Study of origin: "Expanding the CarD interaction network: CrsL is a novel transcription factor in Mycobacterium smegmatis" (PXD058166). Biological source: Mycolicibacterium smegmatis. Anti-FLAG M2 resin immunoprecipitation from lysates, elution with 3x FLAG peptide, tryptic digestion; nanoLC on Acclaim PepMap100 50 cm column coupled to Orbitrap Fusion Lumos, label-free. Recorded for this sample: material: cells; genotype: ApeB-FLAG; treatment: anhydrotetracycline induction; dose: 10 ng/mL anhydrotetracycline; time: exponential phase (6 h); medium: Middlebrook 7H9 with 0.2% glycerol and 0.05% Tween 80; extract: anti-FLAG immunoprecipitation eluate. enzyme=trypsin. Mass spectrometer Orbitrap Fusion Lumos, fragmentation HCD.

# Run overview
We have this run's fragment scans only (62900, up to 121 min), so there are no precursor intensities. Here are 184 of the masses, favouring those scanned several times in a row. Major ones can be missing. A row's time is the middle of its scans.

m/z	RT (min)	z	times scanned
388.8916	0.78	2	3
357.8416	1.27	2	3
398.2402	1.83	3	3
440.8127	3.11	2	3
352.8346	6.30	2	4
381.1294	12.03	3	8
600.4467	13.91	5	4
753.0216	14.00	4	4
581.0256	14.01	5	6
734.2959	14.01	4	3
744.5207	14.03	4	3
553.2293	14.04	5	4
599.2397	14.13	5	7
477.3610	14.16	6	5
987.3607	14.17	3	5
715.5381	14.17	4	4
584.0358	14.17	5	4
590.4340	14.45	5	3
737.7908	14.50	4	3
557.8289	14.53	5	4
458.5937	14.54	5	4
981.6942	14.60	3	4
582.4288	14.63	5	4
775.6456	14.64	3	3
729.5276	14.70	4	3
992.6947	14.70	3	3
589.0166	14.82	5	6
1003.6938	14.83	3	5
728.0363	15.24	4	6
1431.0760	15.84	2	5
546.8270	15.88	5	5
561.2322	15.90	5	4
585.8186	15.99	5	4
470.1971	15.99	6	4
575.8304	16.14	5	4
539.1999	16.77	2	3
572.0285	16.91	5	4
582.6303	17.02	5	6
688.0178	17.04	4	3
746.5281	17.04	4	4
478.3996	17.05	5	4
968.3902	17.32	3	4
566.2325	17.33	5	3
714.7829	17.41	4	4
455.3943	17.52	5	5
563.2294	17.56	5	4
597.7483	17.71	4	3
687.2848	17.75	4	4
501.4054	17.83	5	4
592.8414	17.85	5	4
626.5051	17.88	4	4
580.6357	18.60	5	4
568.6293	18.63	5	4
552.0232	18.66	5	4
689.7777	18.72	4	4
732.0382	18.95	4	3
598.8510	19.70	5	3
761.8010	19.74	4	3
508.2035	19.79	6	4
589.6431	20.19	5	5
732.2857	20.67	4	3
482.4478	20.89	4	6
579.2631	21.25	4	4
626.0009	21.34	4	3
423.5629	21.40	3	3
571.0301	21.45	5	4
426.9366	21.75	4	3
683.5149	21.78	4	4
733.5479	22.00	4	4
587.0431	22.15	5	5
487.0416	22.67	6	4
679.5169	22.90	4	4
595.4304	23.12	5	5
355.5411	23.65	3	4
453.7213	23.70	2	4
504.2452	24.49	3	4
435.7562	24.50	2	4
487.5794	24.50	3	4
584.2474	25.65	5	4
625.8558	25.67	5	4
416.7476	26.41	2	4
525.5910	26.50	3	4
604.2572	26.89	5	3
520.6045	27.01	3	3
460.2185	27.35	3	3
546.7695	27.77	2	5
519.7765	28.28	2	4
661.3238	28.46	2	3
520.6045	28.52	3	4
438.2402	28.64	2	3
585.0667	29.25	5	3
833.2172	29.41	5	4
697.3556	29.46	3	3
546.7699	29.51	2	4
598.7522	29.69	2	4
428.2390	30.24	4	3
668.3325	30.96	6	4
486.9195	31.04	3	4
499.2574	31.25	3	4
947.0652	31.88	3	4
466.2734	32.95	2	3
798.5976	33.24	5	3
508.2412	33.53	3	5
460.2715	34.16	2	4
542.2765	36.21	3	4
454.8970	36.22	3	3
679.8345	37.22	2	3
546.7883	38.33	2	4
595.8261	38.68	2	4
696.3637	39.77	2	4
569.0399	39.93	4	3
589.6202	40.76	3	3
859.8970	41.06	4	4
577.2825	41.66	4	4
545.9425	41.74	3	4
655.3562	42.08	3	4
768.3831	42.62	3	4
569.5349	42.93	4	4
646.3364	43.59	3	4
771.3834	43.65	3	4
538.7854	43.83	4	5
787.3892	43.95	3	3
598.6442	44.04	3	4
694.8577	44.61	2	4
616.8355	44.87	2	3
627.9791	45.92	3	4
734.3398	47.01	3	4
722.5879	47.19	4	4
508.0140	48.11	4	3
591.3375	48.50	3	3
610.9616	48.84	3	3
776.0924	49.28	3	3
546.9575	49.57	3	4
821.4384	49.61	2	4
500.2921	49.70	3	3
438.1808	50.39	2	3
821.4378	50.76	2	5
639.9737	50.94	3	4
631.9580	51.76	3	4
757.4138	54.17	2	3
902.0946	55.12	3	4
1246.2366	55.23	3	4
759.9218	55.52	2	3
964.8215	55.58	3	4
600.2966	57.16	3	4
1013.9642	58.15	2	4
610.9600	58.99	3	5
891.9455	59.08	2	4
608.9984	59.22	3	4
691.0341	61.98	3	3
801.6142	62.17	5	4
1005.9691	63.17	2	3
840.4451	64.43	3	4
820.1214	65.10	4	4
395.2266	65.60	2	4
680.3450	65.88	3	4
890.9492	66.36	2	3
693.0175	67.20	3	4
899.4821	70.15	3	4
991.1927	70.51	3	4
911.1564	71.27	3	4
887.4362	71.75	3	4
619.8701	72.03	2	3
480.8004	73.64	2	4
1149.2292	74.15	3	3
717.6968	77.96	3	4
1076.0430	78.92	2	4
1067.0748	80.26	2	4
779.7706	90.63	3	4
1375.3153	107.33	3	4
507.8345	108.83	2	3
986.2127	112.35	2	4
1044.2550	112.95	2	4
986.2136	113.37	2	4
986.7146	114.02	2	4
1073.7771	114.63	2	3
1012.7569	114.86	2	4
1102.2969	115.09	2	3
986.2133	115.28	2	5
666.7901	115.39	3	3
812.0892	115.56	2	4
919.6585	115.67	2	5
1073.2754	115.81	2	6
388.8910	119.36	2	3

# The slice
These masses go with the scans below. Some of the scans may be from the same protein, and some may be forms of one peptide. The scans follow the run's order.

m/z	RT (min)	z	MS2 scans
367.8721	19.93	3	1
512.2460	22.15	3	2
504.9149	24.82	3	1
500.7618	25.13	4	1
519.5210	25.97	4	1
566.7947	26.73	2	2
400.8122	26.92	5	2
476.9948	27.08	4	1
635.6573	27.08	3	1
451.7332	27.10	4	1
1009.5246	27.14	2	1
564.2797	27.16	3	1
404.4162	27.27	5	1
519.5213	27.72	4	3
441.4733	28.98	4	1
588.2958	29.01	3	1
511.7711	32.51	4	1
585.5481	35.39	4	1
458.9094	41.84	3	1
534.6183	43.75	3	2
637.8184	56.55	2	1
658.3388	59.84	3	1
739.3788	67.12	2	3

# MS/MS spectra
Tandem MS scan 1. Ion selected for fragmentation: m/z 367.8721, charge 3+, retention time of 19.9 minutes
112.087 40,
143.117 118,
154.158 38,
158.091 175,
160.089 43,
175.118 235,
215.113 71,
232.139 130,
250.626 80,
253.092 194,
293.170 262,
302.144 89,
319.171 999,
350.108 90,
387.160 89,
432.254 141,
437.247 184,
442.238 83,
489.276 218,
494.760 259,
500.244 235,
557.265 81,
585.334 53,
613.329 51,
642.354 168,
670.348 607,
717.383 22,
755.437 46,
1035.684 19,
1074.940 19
Top hit: LDRDLGISGR
Confidence: very high
Competing matches: -
Protein: Probable M18 family aminopeptidase 2 (apeB, I7FLC6)
Fragment matches: 175.118 [y1]; 232.139 [y2]; 319.171 [y3]; 160.089 [y3++]; 432.254 [y4]; 489.276 [y5]; 717.383 [y7]; 437.247 [y8++]; 494.760 [y9++]; 500.244 [b4]; 250.626 [b4++]; 613.329 [b5]; 670.348 [b6]; 158.091 [y1-NH3]; 215.113 [y2-NH3]; 302.144 [y3-NH3]; 585.334 [y6-NH3]; 293.170 [y6-NH3++]; 642.354 [a6]; 387.160 [internal DRD]; 442.238 [internal RDLG]; 112.087 [imm R-NH3]

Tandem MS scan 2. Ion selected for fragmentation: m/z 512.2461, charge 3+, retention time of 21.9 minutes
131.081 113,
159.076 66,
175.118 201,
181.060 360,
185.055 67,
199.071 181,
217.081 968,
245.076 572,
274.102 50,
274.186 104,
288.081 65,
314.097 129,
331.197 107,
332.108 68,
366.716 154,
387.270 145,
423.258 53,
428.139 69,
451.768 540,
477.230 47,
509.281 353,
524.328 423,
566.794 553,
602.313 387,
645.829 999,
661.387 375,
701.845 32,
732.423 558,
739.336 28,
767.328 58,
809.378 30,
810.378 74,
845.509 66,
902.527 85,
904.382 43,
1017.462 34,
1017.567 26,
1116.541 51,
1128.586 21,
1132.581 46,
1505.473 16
Top hit: DESADDGIAHHLVR
Confidence: very high
Competing matches: -
Protein: Probable M18 family aminopeptidase 2 (apeB, I7FLC6)
Fragment matches: 175.118 [y1]; 274.186 [y2]; 387.270 [y3]; 524.328 [y4]; 661.387 [y5]; 331.197 [y5++]; 732.423 [y6]; 366.716 [y6++]; 845.509 [y7]; 423.258 [y7++]; 902.527 [y8]; 451.768 [y8++]; 509.281 [y9++]; 1132.581 [y10]; 566.794 [y10++]; 602.313 [y11++]; 645.829 [y12++]; 245.076 [b2]; 332.108 [b3]; 314.097 [b3-H2O]; 217.081 [a2]; 131.081 [internal SA-CO]; 159.076 [internal SA]; 274.102 [internal SAD]; 288.081 [internal DDG]

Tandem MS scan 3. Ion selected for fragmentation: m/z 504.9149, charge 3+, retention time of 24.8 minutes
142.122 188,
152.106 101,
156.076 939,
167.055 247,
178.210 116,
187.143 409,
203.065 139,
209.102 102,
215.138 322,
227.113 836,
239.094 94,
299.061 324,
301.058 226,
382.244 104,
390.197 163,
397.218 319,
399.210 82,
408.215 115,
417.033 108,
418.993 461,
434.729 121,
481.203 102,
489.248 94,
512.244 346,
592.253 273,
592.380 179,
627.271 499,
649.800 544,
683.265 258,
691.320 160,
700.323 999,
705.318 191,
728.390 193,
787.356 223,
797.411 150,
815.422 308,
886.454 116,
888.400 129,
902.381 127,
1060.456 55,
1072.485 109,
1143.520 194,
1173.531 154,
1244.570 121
Top hit: LTLRDESADDGIAH
Confidence: very high
Competing matches: -
Protein: Probable M18 family aminopeptidase 2 (apeB, I7FLC6)
Fragment matches: 156.076 [y1]; 227.113 [y2]; 397.218 [y4]; 512.244 [y5]; 627.271 [y6]; 649.800 [y12++]; 700.323 [y13++]; 215.138 [b2]; 728.390 [b6]; 815.422 [b7]; 408.215 [b7++]; 886.454 [b8]; 1173.531 [b11]; 209.102 [y2-H2O]; 691.320 [y13-H2O++]; 797.411 [b7-H2O]; 399.210 [b7-H2O++]; 434.729 [b8-H2O++]; 187.143 [a2]

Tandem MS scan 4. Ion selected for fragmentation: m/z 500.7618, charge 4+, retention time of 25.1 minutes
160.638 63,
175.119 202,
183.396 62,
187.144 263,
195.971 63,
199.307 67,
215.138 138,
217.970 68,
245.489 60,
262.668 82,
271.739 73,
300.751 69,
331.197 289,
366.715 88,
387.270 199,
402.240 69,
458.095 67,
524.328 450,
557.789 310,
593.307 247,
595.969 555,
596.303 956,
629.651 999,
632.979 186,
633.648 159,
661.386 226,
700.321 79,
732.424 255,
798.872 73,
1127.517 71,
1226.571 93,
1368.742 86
Top hit: LTLRDESAD[-18.0106]DGIAHHLVR
Confidence: low
Competing matches: LTLRDESADD[-18.0106]GIAHHLVR - low
The fragments leave the site open.
Protein: Probable M18 family aminopeptidase 2 (apeB, I7FLC6)
Fragment matches, assuming the first: 175.119 [y1]; 387.270 [y3]; 524.328 [y4]; 262.668 [y4++]; 661.386 [y5]; 331.197 [y5++]; 732.424 [y6]; 366.715 [y6++]; 557.789 [y10++]; 593.307 [y11++]; 595.969 [y16+++]; 629.651 [y17+++]; 215.138 [b2]; 798.872 [b15-NH3++]; 187.144 [a2]; 596.303 [y16+++ iso1]

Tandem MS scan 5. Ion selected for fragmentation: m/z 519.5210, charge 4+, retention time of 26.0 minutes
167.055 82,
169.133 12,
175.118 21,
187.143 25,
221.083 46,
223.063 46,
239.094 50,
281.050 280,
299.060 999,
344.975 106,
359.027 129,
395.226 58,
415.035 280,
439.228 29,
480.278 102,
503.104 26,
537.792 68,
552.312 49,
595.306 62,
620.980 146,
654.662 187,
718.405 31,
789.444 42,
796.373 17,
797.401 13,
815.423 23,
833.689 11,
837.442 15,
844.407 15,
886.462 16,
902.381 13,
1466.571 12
Top hit: LTLRDESADDGIAH[+57.0215]HLVR
Confidence: very low
Competing matches: LTLRDESADDGIAHH[+57.0215]LVR - very low
The fragments leave the site open.
Protein: Probable M18 family aminopeptidase 2 (apeB, I7FLC6), if the peptide is right
Fragment matches, assuming the first: 175.118 [y1]; 718.405 [y5]; 789.444 [y6]; 395.226 [y6++]; 480.278 [y8++]; 537.792 [y9++]; 595.306 [y10++]; 796.373 [y14++]; 620.980 [y16+++]; 654.662 [y17+++]; 815.423 [b7]; 886.462 [b8]; 187.143 [a2]

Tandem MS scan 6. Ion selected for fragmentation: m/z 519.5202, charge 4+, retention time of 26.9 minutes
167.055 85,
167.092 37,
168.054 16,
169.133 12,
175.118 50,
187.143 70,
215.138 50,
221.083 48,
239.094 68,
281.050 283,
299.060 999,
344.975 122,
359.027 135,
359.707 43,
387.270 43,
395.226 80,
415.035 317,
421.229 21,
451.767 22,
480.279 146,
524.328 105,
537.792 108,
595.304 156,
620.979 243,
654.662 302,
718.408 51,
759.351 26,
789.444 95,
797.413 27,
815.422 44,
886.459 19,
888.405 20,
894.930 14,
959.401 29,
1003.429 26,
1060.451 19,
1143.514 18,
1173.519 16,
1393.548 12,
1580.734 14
Relative to scan 2, the neutral mass is about 540.34 Da heavier. Recurring here: that scan's y1, y3 and y4.
Top hit: LTLRDESADDGIAH[+57.0215]HLVR
Confidence: high
Competing matches: -
Protein: Probable M18 family aminopeptidase 2 (apeB, I7FLC6)
Fragment matches: 175.118 [y1]; 387.270 [y3]; 524.328 [y4]; 718.408 [y5]; 359.707 [y5++]; 789.444 [y6]; 395.226 [y6++]; 451.767 [y7++]; 480.279 [y8++]; 537.792 [y9++]; 595.304 [y10++]; 620.979 [y16+++]; 654.662 [y17+++]; 215.138 [b2]; 815.422 [b7]; 886.459 [b8]; 797.413 [b7-H2O]; 187.143 [a2]

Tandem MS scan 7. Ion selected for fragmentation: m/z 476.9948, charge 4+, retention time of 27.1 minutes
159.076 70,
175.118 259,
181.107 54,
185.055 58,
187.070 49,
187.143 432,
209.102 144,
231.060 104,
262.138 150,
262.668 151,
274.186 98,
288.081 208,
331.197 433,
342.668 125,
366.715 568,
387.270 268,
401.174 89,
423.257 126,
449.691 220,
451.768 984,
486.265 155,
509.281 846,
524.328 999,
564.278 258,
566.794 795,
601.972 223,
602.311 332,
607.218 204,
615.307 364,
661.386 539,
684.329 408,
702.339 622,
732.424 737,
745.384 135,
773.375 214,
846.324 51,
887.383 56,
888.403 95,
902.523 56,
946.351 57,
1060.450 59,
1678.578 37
Relative to scan 6, this peptide measures about 170.10 Da lighter. Shared peaks include that scan's y1, y3 and y4. Shifted by that mass, divided by the ion's charge: that scan's y7++ to 366.715 (y6++ here), y16+++ to 564.278 (y15+++ here).
Top hit: TLRDESADDGIAHHLVR
Confidence: very high
Competing matches: -
Protein: Probable M18 family aminopeptidase 2 (apeB, I7FLC6)
Fragment matches: 175.118 [y1]; 274.186 [y2]; 387.270 [y3]; 524.328 [y4]; 262.668 [y4++]; 661.386 [y5]; 331.197 [y5++]; 732.424 [y6]; 366.715 [y6++]; 423.257 [y7++]; 902.523 [y8]; 451.768 [y8++]; 509.281 [y9++]; 566.794 [y10++]; 602.311 [y11++]; 564.278 [y15+++]; 601.972 [y16+++]; 486.265 [b4]; 615.307 [b5]; 702.339 [b6]; 773.375 [b7]; 888.403 [b8]; 1060.450 [b10]; 684.329 [b6-H2O]; 342.668 [b6-H2O++]; 187.143 [a2]; 745.384 [a7]; 159.076 [internal SA]; 181.107 [internal AH-CO]; 187.070 [internal AD]; 209.102 [internal AH]; 231.060 [internal DD]; 288.081 [internal DDG]; 401.174 [internal RDE]

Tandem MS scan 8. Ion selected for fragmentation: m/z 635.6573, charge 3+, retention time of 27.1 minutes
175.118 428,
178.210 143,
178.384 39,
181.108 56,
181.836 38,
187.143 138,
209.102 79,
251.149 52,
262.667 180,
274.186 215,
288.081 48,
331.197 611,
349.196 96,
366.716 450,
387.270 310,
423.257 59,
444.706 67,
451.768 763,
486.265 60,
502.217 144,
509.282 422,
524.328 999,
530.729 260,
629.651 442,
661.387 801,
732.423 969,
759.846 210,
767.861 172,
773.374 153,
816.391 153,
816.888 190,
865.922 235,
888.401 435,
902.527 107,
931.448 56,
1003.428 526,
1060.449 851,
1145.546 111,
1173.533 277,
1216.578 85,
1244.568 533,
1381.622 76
Same neutral mass as scan 7, in a different charge state and at about the same time. Recurring here: scan 7's y5, y5++, y6, y6++, y7++, y8, y8++ and y9++.
Top hit: TLRDESADDGIAHHLVR
Confidence: very high
Competing matches: -
Protein: Probable M18 family aminopeptidase 2 (apeB, I7FLC6)
Fragment matches: 175.118 [y1]; 274.186 [y2]; 387.270 [y3]; 524.328 [y4]; 262.667 [y4++]; 661.387 [y5]; 331.197 [y5++]; 732.423 [y6]; 366.716 [y6++]; 423.257 [y7++]; 902.527 [y8]; 451.768 [y8++]; 509.282 [y9++]; 767.861 [y14++]; 486.265 [b4]; 773.374 [b7]; 888.401 [b8]; 444.706 [b8++]; 1003.428 [b9]; 502.217 [b9++]; 1060.449 [b10]; 530.729 [b10++]; 1173.533 [b11]; 1244.568 [b12]; 1381.622 [b13]; 759.846 [b14++]; 816.391 [b15++]; 865.922 [b16++]; 187.143 [a2]; 1216.578 [a12]; 629.651 [prec-H2O+++]; 181.108 [internal AH-CO]; 209.102 [internal AH]; 251.149 [internal HL]; 288.081 [internal DDG]; 816.888 [b15++ iso1]

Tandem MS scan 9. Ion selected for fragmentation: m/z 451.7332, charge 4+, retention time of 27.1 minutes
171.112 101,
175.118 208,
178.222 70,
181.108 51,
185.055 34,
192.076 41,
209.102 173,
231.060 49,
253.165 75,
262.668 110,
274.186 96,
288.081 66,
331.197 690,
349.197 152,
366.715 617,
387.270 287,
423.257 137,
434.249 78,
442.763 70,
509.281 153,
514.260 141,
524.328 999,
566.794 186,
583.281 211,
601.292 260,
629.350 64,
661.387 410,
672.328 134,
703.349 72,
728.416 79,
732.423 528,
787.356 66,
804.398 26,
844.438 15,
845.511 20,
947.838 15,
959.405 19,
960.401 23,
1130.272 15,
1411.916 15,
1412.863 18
Against scan 8, this peptide measures about 101.05 Da lighter. Recurring here: scan 8's y4, y4++, y5, y5++, y6, y6++, y7++ and y9++. Moved by the same mass: scan 8's b7 to 672.328 (b6 here), b8 to 787.356 (b7 here), b10 to 959.405 (b9 here).
Top hit: LRDESADDGIAHHLVR
Confidence: very high
Competing matches: -
Protein: Probable M18 family aminopeptidase 2 (apeB, I7FLC6)
Fragment matches: 175.118 [y1]; 274.186 [y2]; 387.270 [y3]; 524.328 [y4]; 262.668 [y4++]; 661.387 [y5]; 331.197 [y5++]; 732.423 [y6]; 366.715 [y6++]; 845.511 [y7]; 423.257 [y7++]; 509.281 [y9++]; 566.794 [y10++]; 514.260 [b4]; 601.292 [b5]; 672.328 [b6]; 787.356 [b7]; 959.405 [b9]; 253.165 [b2-NH3]; 583.281 [b5-H2O]; 171.112 [internal GI]; 181.108 [internal AH-CO]; 209.102 [internal AH]; 231.060 [internal DD]; 288.081 [internal DDG]; 960.401 [b9 iso1]

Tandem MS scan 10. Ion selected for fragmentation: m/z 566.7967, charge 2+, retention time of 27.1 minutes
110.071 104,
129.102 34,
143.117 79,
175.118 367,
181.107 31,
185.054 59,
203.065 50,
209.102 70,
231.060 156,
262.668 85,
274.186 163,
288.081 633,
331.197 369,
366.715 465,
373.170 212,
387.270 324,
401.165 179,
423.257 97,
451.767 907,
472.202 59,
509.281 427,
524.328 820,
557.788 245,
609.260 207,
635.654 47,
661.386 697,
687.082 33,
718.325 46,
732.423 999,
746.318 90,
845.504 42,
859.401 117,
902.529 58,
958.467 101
Against scan 2, this peptide measures about 402.14 Da lighter. Recurring here: scan 2's y5++, y6, y6++, y7, y7++, y8, y8++ and y9++.
Top hit: DDGIAHHLVR
Confidence: very high
Competing matches: -
Protein: Probable M18 family aminopeptidase 2 (apeB, I7FLC6)
Fragment matches: 175.118 [y1]; 274.186 [y2]; 387.270 [y3]; 524.328 [y4]; 661.386 [y5]; 331.197 [y5++]; 732.423 [y6]; 366.715 [y6++]; 845.504 [y7]; 423.257 [y7++]; 902.529 [y8]; 451.767 [y8++]; 509.281 [y9++]; 231.060 [b2]; 288.081 [b3]; 401.165 [b4]; 472.202 [b5]; 609.260 [b6]; 746.318 [b7]; 859.401 [b8]; 958.467 [b9]; 203.065 [a2]; 373.170 [a4]; 718.325 [a7]; 557.788 [prec-H2O++]; 181.107 [internal AH-CO]; 209.102 [internal AH]; 110.071 [imm H]

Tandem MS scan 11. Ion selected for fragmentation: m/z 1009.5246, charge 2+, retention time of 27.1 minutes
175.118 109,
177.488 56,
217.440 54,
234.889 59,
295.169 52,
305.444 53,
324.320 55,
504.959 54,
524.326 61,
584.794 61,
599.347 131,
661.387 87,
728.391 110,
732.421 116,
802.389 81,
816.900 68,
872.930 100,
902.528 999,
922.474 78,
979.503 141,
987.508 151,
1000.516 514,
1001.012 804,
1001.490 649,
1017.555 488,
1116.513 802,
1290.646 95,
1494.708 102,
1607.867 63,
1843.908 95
Relative to scan 6, this peptide measures about 57.02 Da lighter. Recurring here: scan 6's y1 and y4. Shifted by that mass: that scan's y5 to 661.387, y6 to 732.421.
Top hit: LTLRDESADDGIAHHLVR
Confidence: very high
Competing matches: -
Protein: Probable M18 family aminopeptidase 2 (apeB, I7FLC6)
Fragment matches: 175.118 [y1]; 524.326 [y4]; 661.387 [y5]; 732.421 [y6]; 902.528 [y8]; 1017.555 [y9]; 1290.646 [y12]; 599.347 [b5]; 728.391 [b6]; 1001.490 [b9]; 1116.513 [b10]; 1494.708 [b14]; 872.930 [b16++]; 1843.908 [b17]; 922.474 [b17++]; 1000.516 [prec-H2O++]; 1001.012 [prec-NH3++]

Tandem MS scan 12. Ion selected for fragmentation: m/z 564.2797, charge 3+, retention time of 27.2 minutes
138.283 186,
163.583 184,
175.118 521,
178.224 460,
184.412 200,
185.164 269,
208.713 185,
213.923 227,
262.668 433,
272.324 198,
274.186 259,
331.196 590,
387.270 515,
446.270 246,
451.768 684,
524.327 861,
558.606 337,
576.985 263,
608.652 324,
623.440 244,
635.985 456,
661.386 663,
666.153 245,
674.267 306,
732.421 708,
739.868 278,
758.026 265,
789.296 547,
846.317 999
Relative to scan 9, this peptide measures about 113.09 Da lighter. The peaks in common include scan 9's y1, y2, y3, y4, y4++, y5, y5++ and y6. Moved by the same mass: that scan's b7 to 674.267 (b6 here), b9 to 846.317 (b8 here).
Top hit: RDESADDGIAHHLVR
Confidence: very high
Competing matches: -
Protein: Probable M18 family aminopeptidase 2 (apeB, I7FLC6)
Fragment matches: 175.118 [y1]; 274.186 [y2]; 387.270 [y3]; 524.327 [y4]; 262.668 [y4++]; 661.386 [y5]; 331.196 [y5++]; 732.421 [y6]; 451.768 [y8++]; 674.267 [b6]; 789.296 [b7]; 846.317 [b8]; 558.606 [prec-NH3+++]

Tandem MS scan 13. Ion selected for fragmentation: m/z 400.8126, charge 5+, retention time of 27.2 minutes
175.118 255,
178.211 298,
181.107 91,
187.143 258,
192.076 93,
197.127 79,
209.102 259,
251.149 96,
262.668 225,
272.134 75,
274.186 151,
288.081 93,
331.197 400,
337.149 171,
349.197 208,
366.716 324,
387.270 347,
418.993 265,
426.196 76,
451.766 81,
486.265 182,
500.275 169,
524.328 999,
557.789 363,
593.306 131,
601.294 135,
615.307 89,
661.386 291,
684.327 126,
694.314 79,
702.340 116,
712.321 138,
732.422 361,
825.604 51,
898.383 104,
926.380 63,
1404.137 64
Relative to scan 11, the neutral mass is about 18.01 Da lighter. Recurring here: that scan's y1, y4, y5 and y6.
Top hit: LTLRDESADD[-18.0106]GIAHHLVR
Confidence: high
Competing matches: -
Protein: Probable M18 family aminopeptidase 2 (apeB, I7FLC6)
Fragment matches: 175.118 [y1]; 274.186 [y2]; 387.270 [y3]; 524.328 [y4]; 262.668 [y4++]; 661.386 [y5]; 331.197 [y5++]; 732.422 [y6]; 366.716 [y6++]; 451.766 [y8++]; 500.275 [y9++]; 557.789 [y10++]; 593.306 [y11++]; 197.127 [b2-H2O]; 187.143 [a2]; 181.107 [internal AH-CO]; 209.102 [internal AH]; 251.149 [internal HL]; 272.134 [internal RD]; 486.265 [internal TLRD]

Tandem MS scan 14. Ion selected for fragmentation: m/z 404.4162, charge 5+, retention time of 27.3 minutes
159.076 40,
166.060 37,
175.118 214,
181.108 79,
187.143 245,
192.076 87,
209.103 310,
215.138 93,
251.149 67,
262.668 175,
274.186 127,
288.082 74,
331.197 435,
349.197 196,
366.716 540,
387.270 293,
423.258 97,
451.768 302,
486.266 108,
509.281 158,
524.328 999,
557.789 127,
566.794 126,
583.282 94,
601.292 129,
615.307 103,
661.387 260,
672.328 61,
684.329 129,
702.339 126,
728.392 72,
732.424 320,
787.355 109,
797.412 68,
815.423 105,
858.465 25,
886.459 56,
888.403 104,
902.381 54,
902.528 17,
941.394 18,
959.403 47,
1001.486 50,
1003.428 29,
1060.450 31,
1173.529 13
The same neutral mass as scan 11, in a different charge state and at about the same time. The peaks in common include that scan's b6, b9, y1, y4, y5, y6 and y8.
Top hit: LTLRDESADDGIAHHLVR
Confidence: high
Competing matches: -
Protein: Probable M18 family aminopeptidase 2 (apeB, I7FLC6)
Fragment matches: 175.118 [y1]; 274.186 [y2]; 387.270 [y3]; 524.328 [y4]; 262.668 [y4++]; 661.387 [y5]; 331.197 [y5++]; 732.424 [y6]; 366.716 [y6++]; 423.258 [y7++]; 902.528 [y8]; 451.768 [y8++]; 509.281 [y9++]; 566.794 [y10++]; 215.138 [b2]; 728.392 [b6]; 815.423 [b7]; 886.459 [b8]; 1001.486 [b9]; 1173.529 [b11]; 615.307 [b17+++]; 557.789 [y10-H2O++]; 797.412 [b7-H2O]; 187.143 [a2]; 858.465 [a8]; 159.076 [internal SA]; 181.108 [internal AH-CO]; 209.103 [internal AH]; 251.149 [internal HL]; 288.082 [internal DDG]; 486.266 [internal TLRD]

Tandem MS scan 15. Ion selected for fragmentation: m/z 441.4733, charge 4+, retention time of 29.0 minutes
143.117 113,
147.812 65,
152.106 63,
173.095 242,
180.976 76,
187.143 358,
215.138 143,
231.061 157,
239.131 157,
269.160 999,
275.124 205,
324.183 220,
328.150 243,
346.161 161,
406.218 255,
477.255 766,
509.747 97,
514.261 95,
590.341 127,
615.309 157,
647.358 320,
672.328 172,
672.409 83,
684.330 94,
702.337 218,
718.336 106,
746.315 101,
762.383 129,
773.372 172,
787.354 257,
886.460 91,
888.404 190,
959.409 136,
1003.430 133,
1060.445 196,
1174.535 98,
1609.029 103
Compared with scan 3, the neutral mass is about 250.14 Da heavier. The peaks in common include scan 3's b2 and b8. Moved by the same mass: that scan's y1 to 406.218 (y3 here), y2 to 477.255 (y4 here), y4 to 647.358 (y6 here), y5 to 762.383 (y7 here).
Top hit: LTLRDESADDGIAHHL
Confidence: very high
Competing matches: -
Protein: Probable M18 family aminopeptidase 2 (apeB, I7FLC6)
Fragment matches: 269.160 [y2]; 406.218 [y3]; 477.255 [y4]; 239.131 [y4++]; 590.341 [y5]; 647.358 [y6]; 324.183 [y6++]; 762.383 [y7]; 215.138 [b2]; 886.460 [b8]; 187.143 [a2]; 231.061 [internal DD]; 275.124 [internal HH]; 346.161 [internal AHH]; 514.261 [internal LRDE]

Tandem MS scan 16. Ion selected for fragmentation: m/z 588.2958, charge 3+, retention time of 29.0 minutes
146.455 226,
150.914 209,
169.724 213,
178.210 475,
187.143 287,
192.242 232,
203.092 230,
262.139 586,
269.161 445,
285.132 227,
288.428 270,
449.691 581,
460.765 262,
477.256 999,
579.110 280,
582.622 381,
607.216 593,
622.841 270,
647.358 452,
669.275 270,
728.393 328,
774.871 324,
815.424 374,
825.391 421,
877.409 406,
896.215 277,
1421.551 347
The same neutral mass as scan 15, in a different charge state and at about the same time. Recurring here: that scan's y2, y4 and y6.
Top hit: LTLRDESADDGIAHHL
Confidence: very high
Competing matches: -
Protein: Probable M18 family aminopeptidase 2 (apeB, I7FLC6)
Fragment matches: 269.161 [y2]; 477.256 [y4]; 647.358 [y6]; 877.409 [y8]; 774.871 [y14++]; 825.391 [y15++]; 728.393 [b6]; 815.424 [b7]; 187.143 [a2]; 582.622 [prec-NH3+++]

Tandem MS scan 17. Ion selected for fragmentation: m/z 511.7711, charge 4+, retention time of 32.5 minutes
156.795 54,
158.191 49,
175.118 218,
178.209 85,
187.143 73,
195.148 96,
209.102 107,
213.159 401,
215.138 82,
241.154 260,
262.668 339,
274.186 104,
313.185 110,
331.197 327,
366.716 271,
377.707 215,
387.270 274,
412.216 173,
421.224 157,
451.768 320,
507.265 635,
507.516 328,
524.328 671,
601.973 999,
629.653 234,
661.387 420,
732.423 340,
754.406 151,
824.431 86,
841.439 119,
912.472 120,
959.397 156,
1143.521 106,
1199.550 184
Relative to scan 14, this peptide measures about 26.01 Da heavier. The peaks in common include scan 14's y3, y4, y4++, y5, y5++, y6, y6++ and y8++. Shifted by that mass: that scan's b2 to 241.154, b6 to 754.406, b7 to 841.439, b8 to 912.472, b11 to 1199.550.
Top hit: [+26.0157]-LTLRDESADDGIAHHLVR
Confidence: moderate
Competing matches: -
Protein: Probable M18 family aminopeptidase 2 (apeB, I7FLC6), if the peptide is right
Fragment matches: 175.118 [y1]; 274.186 [y2]; 387.270 [y3]; 524.328 [y4]; 262.668 [y4++]; 661.387 [y5]; 331.197 [y5++]; 732.423 [y6]; 366.716 [y6++]; 451.768 [y8++]; 601.973 [y16+++]; 241.154 [b2]; 313.185 [b5++]; 754.406 [b6]; 377.707 [b6++]; 841.439 [b7]; 421.224 [b7++]; 912.472 [b8]; 1199.550 [b11]; 412.216 [b7-H2O++]; 213.159 [a2]; 507.265 [prec-H2O++++]; 507.516 [prec-NH3++++]; 187.143 [internal TL-CO]; 209.102 [internal AH]; 215.138 [internal TL]

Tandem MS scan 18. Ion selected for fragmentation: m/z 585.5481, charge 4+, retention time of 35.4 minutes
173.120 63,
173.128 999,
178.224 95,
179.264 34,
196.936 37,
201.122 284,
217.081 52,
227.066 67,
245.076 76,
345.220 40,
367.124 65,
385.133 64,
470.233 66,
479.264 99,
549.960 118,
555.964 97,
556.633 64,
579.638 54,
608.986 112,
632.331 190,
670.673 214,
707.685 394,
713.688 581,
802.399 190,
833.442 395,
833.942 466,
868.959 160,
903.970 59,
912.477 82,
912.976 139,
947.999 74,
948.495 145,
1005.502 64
Top hit: TVEDASAPFRIVGGHTDSPNLR
Confidence: high
Competing matches: -
Protein: Probable M18 family aminopeptidase 2 (apeB, I7FLC6)
Fragment matches: 802.399 [y7]; 470.233 [y8++]; 833.442 [y15++]; 555.964 [y15+++]; 868.959 [y16++]; 579.638 [y16+++]; 912.477 [y17++]; 947.999 [y18++]; 632.331 [y18+++]; 1005.502 [y19++]; 670.673 [y19+++]; 713.688 [y20+++]; 201.122 [b2]; 903.970 [y17-NH3++]; 173.128 [a2]; 217.081 [internal TD]; 227.066 [internal ED-H2O]; 245.076 [internal ED]; 833.942 [y15++ iso1]; 912.976 [y17++ iso1]; 948.495 [y18++ iso1]

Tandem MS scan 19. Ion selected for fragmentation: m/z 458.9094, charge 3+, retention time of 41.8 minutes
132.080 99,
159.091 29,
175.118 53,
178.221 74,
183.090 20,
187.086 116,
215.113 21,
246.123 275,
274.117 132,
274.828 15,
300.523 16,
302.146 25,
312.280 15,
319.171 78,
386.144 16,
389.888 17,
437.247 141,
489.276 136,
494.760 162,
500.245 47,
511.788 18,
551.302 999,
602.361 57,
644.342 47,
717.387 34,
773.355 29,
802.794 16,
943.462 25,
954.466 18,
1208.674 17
Compared with scan 1, this peptide measures about 273.11 Da heavier. Shared peaks include scan 1's y1, y3, y5, y7, y8++ and y9++. Moved by the same mass: that scan's b4 to 773.355 (b6 here), b6 to 943.462 (b8 here).
Top hit: SWLDRDLGISGR
Confidence: very high
Competing matches: -
Protein: Probable M18 family aminopeptidase 2 (apeB, I7FLC6)
Fragment matches: 175.118 [y1]; 319.171 [y3]; 489.276 [y5]; 602.361 [y6]; 717.387 [y7]; 437.247 [y8++]; 494.760 [y9++]; 551.302 [y10++]; 644.342 [y11++]; 274.117 [b2]; 773.355 [b6]; 943.462 [b8]; 215.113 [y2-NH3]; 302.146 [y3-NH3]; 246.123 [a2]; 500.245 [internal LDRD]; 159.091 [imm W]

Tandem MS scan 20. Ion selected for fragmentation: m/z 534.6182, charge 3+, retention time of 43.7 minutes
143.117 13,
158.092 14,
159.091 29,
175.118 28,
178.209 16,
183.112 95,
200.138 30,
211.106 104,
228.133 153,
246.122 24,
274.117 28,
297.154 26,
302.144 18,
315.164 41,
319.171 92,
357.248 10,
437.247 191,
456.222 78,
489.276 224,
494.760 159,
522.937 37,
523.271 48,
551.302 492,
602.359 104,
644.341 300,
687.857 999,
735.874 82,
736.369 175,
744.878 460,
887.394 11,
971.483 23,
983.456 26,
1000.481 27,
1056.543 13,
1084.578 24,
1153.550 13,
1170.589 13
Against scan 19, this peptide measures about 227.13 Da heavier. Shared peaks include scan 19's y1, y3, y5, y6, y8++, y9++, y10++ and y11++. Moved by the same mass: scan 19's b6 to 1000.481 (b8 here), b8 to 1170.589 (b10 here).
Top hit: LNSWLDRDLGISGR
Confidence: very high
Competing matches: -
Protein: Probable M18 family aminopeptidase 2 (apeB, I7FLC6)
Fragment matches: 175.118 [y1]; 319.171 [y3]; 489.276 [y5]; 602.359 [y6]; 437.247 [y8++]; 494.760 [y9++]; 551.302 [y10++]; 644.341 [y11++]; 687.857 [y12++]; 744.878 [y13++]; 228.133 [b2]; 315.164 [b3]; 1000.481 [b8]; 1170.589 [b10]; 158.092 [y1-NH3]; 302.144 [y3-NH3]; 971.483 [y9-NH3]; 1084.578 [y10-NH3]; 735.874 [y13-H2O++]; 736.369 [y13-NH3++]; 211.106 [b2-NH3]; 297.154 [b3-H2O]; 983.456 [b8-NH3]; 1153.550 [b10-NH3]; 200.138 [a2]; 246.122 [internal SW-CO]; 274.117 [internal SW]; 159.091 [imm W]

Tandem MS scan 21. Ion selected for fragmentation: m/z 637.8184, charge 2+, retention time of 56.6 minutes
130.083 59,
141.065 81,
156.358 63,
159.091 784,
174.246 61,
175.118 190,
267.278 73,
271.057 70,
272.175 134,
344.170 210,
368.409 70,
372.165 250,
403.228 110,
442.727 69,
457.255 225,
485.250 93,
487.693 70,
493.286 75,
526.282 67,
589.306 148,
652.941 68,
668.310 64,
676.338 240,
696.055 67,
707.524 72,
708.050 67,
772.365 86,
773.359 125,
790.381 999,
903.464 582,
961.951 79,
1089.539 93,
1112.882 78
Top hit: GGAWLNSWLDR
Confidence: very high
Competing matches: -
Protein: Probable M18 family aminopeptidase 2 (apeB, I7FLC6)
Fragment matches: 175.118 [y1]; 403.228 [y3]; 589.306 [y4]; 676.338 [y5]; 790.381 [y6]; 903.464 [y7]; 1089.539 [y8]; 372.165 [b4]; 485.250 [b5]; 772.365 [y6-H2O]; 773.359 [y6-NH3]; 668.310 [b7-H2O]; 344.170 [a4]; 457.255 [a5]; 159.091 [imm W]

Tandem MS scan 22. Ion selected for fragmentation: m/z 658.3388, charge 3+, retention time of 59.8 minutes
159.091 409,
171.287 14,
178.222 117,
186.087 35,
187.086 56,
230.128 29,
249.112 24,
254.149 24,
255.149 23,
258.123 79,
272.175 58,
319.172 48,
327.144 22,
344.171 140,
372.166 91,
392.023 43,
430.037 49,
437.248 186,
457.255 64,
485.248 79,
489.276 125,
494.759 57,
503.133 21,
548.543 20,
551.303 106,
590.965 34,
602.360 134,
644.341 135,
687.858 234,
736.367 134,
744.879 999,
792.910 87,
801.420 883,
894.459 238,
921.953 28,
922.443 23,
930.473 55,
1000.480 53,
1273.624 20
Against scan 20, the neutral mass is about 371.16 Da heavier. The peaks in common include scan 20's y5, y6, y8++, y9++, y10++, y11++, y12++ and y13++.
Top hit: GGAWLNSWLDRDLGISGR
Confidence: very high
Competing matches: -
Protein: Probable M18 family aminopeptidase 2 (apeB, I7FLC6)
Fragment matches: 319.172 [y3]; 489.276 [y5]; 602.360 [y6]; 437.248 [y8++]; 494.759 [y9++]; 551.303 [y10++]; 644.341 [y11++]; 687.858 [y12++]; 744.879 [y13++]; 801.420 [y14++]; 894.459 [y15++]; 186.087 [b3]; 372.166 [b4]; 485.248 [b5]; 736.367 [y13-NH3++]; 792.910 [y14-NH3++]; 344.171 [a4]; 457.255 [a5]; 230.128 [internal AW-CO]; 258.123 [internal AW]; 159.091 [imm W]

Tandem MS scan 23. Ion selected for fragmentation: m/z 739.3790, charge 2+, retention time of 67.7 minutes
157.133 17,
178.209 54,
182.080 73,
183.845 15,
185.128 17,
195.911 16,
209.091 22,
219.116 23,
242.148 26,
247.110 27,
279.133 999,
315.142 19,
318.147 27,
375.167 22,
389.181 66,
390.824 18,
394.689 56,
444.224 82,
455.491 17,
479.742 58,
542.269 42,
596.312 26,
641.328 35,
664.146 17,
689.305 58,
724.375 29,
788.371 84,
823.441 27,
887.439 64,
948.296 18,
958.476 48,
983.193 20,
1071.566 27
Top hit: M[+15.9949]VAGWQVVALQPY
Confidence: very high
Competing matches: -
Protein: Probable M18 family aminopeptidase 2 (apeB, I7FLC6)
Fragment matches: 182.080 [y1]; 279.133 [y2]; 247.110 [b2]; 318.147 [b3]; 375.167 [b4]; 689.305 [b6]; 788.371 [b7]; 887.439 [b8]; 958.476 [b9]; 1071.566 [b10]; 389.181 [y3-H2O]; 724.375 [b7-CH4SO]; 823.441 [b8-CH4SO]; 219.116 [a2]; 157.133 [internal AL-CO]; 185.128 [internal AL]; 242.148 [internal LQ]; 315.142 [internal WQ]

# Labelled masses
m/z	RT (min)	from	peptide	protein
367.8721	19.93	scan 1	LDRDLGISGR	apeB
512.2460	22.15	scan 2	DESADDGIAHHLVR	apeB
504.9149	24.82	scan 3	LTLRDESADDGIAH	apeB
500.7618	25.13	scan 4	LTLRDESAD[-18.0106]DGIAHHLVR (site uncertain)	apeB
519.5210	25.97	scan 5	LTLRDESADDGIAH[+57.0215]HLVR (only a guess)	apeB, if the peptide is right
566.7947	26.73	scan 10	DDGIAHHLVR	apeB
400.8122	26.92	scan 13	LTLRDESADD[-18.0106]GIAHHLVR	apeB
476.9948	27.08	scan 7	TLRDESADDGIAHHLVR	apeB
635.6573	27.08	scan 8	TLRDESADDGIAHHLVR	apeB
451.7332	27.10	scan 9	LRDESADDGIAHHLVR	apeB
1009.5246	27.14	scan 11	LTLRDESADDGIAHHLVR	apeB
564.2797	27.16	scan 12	RDESADDGIAHHLVR	apeB
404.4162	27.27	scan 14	LTLRDESADDGIAHHLVR	apeB
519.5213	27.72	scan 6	LTLRDESADDGIAH[+57.0215]HLVR	apeB
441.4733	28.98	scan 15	LTLRDESADDGIAHHL	apeB
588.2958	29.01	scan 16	LTLRDESADDGIAHHL	apeB
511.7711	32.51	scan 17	[+26.0157]-LTLRDESADDGIAHHLVR (uncertain)	apeB, if the peptide is right
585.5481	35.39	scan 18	TVEDASAPFRIVGGHTDSPNLR	apeB
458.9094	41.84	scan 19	SWLDRDLGISGR	apeB
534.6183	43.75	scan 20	LNSWLDRDLGISGR	apeB
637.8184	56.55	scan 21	GGAWLNSWLDR	apeB
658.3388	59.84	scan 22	GGAWLNSWLDRDLGISGR	apeB
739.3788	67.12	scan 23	M[+15.9949]VAGWQVVALQPY	apeB

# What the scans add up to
- Scans 1, 2, 3, 4, 6, 7, 8, 9, 10, 11, 12, 13, 14, 15, 16, 18, 19, 20, 21, 22 and 23: 15 peptides of Probable M18 family aminopeptidase 2 (apeB, I7FLC6). These scans cover residues 62-83 and 91-139 of its 421 residues. Scans 5 and 17 may belong here too.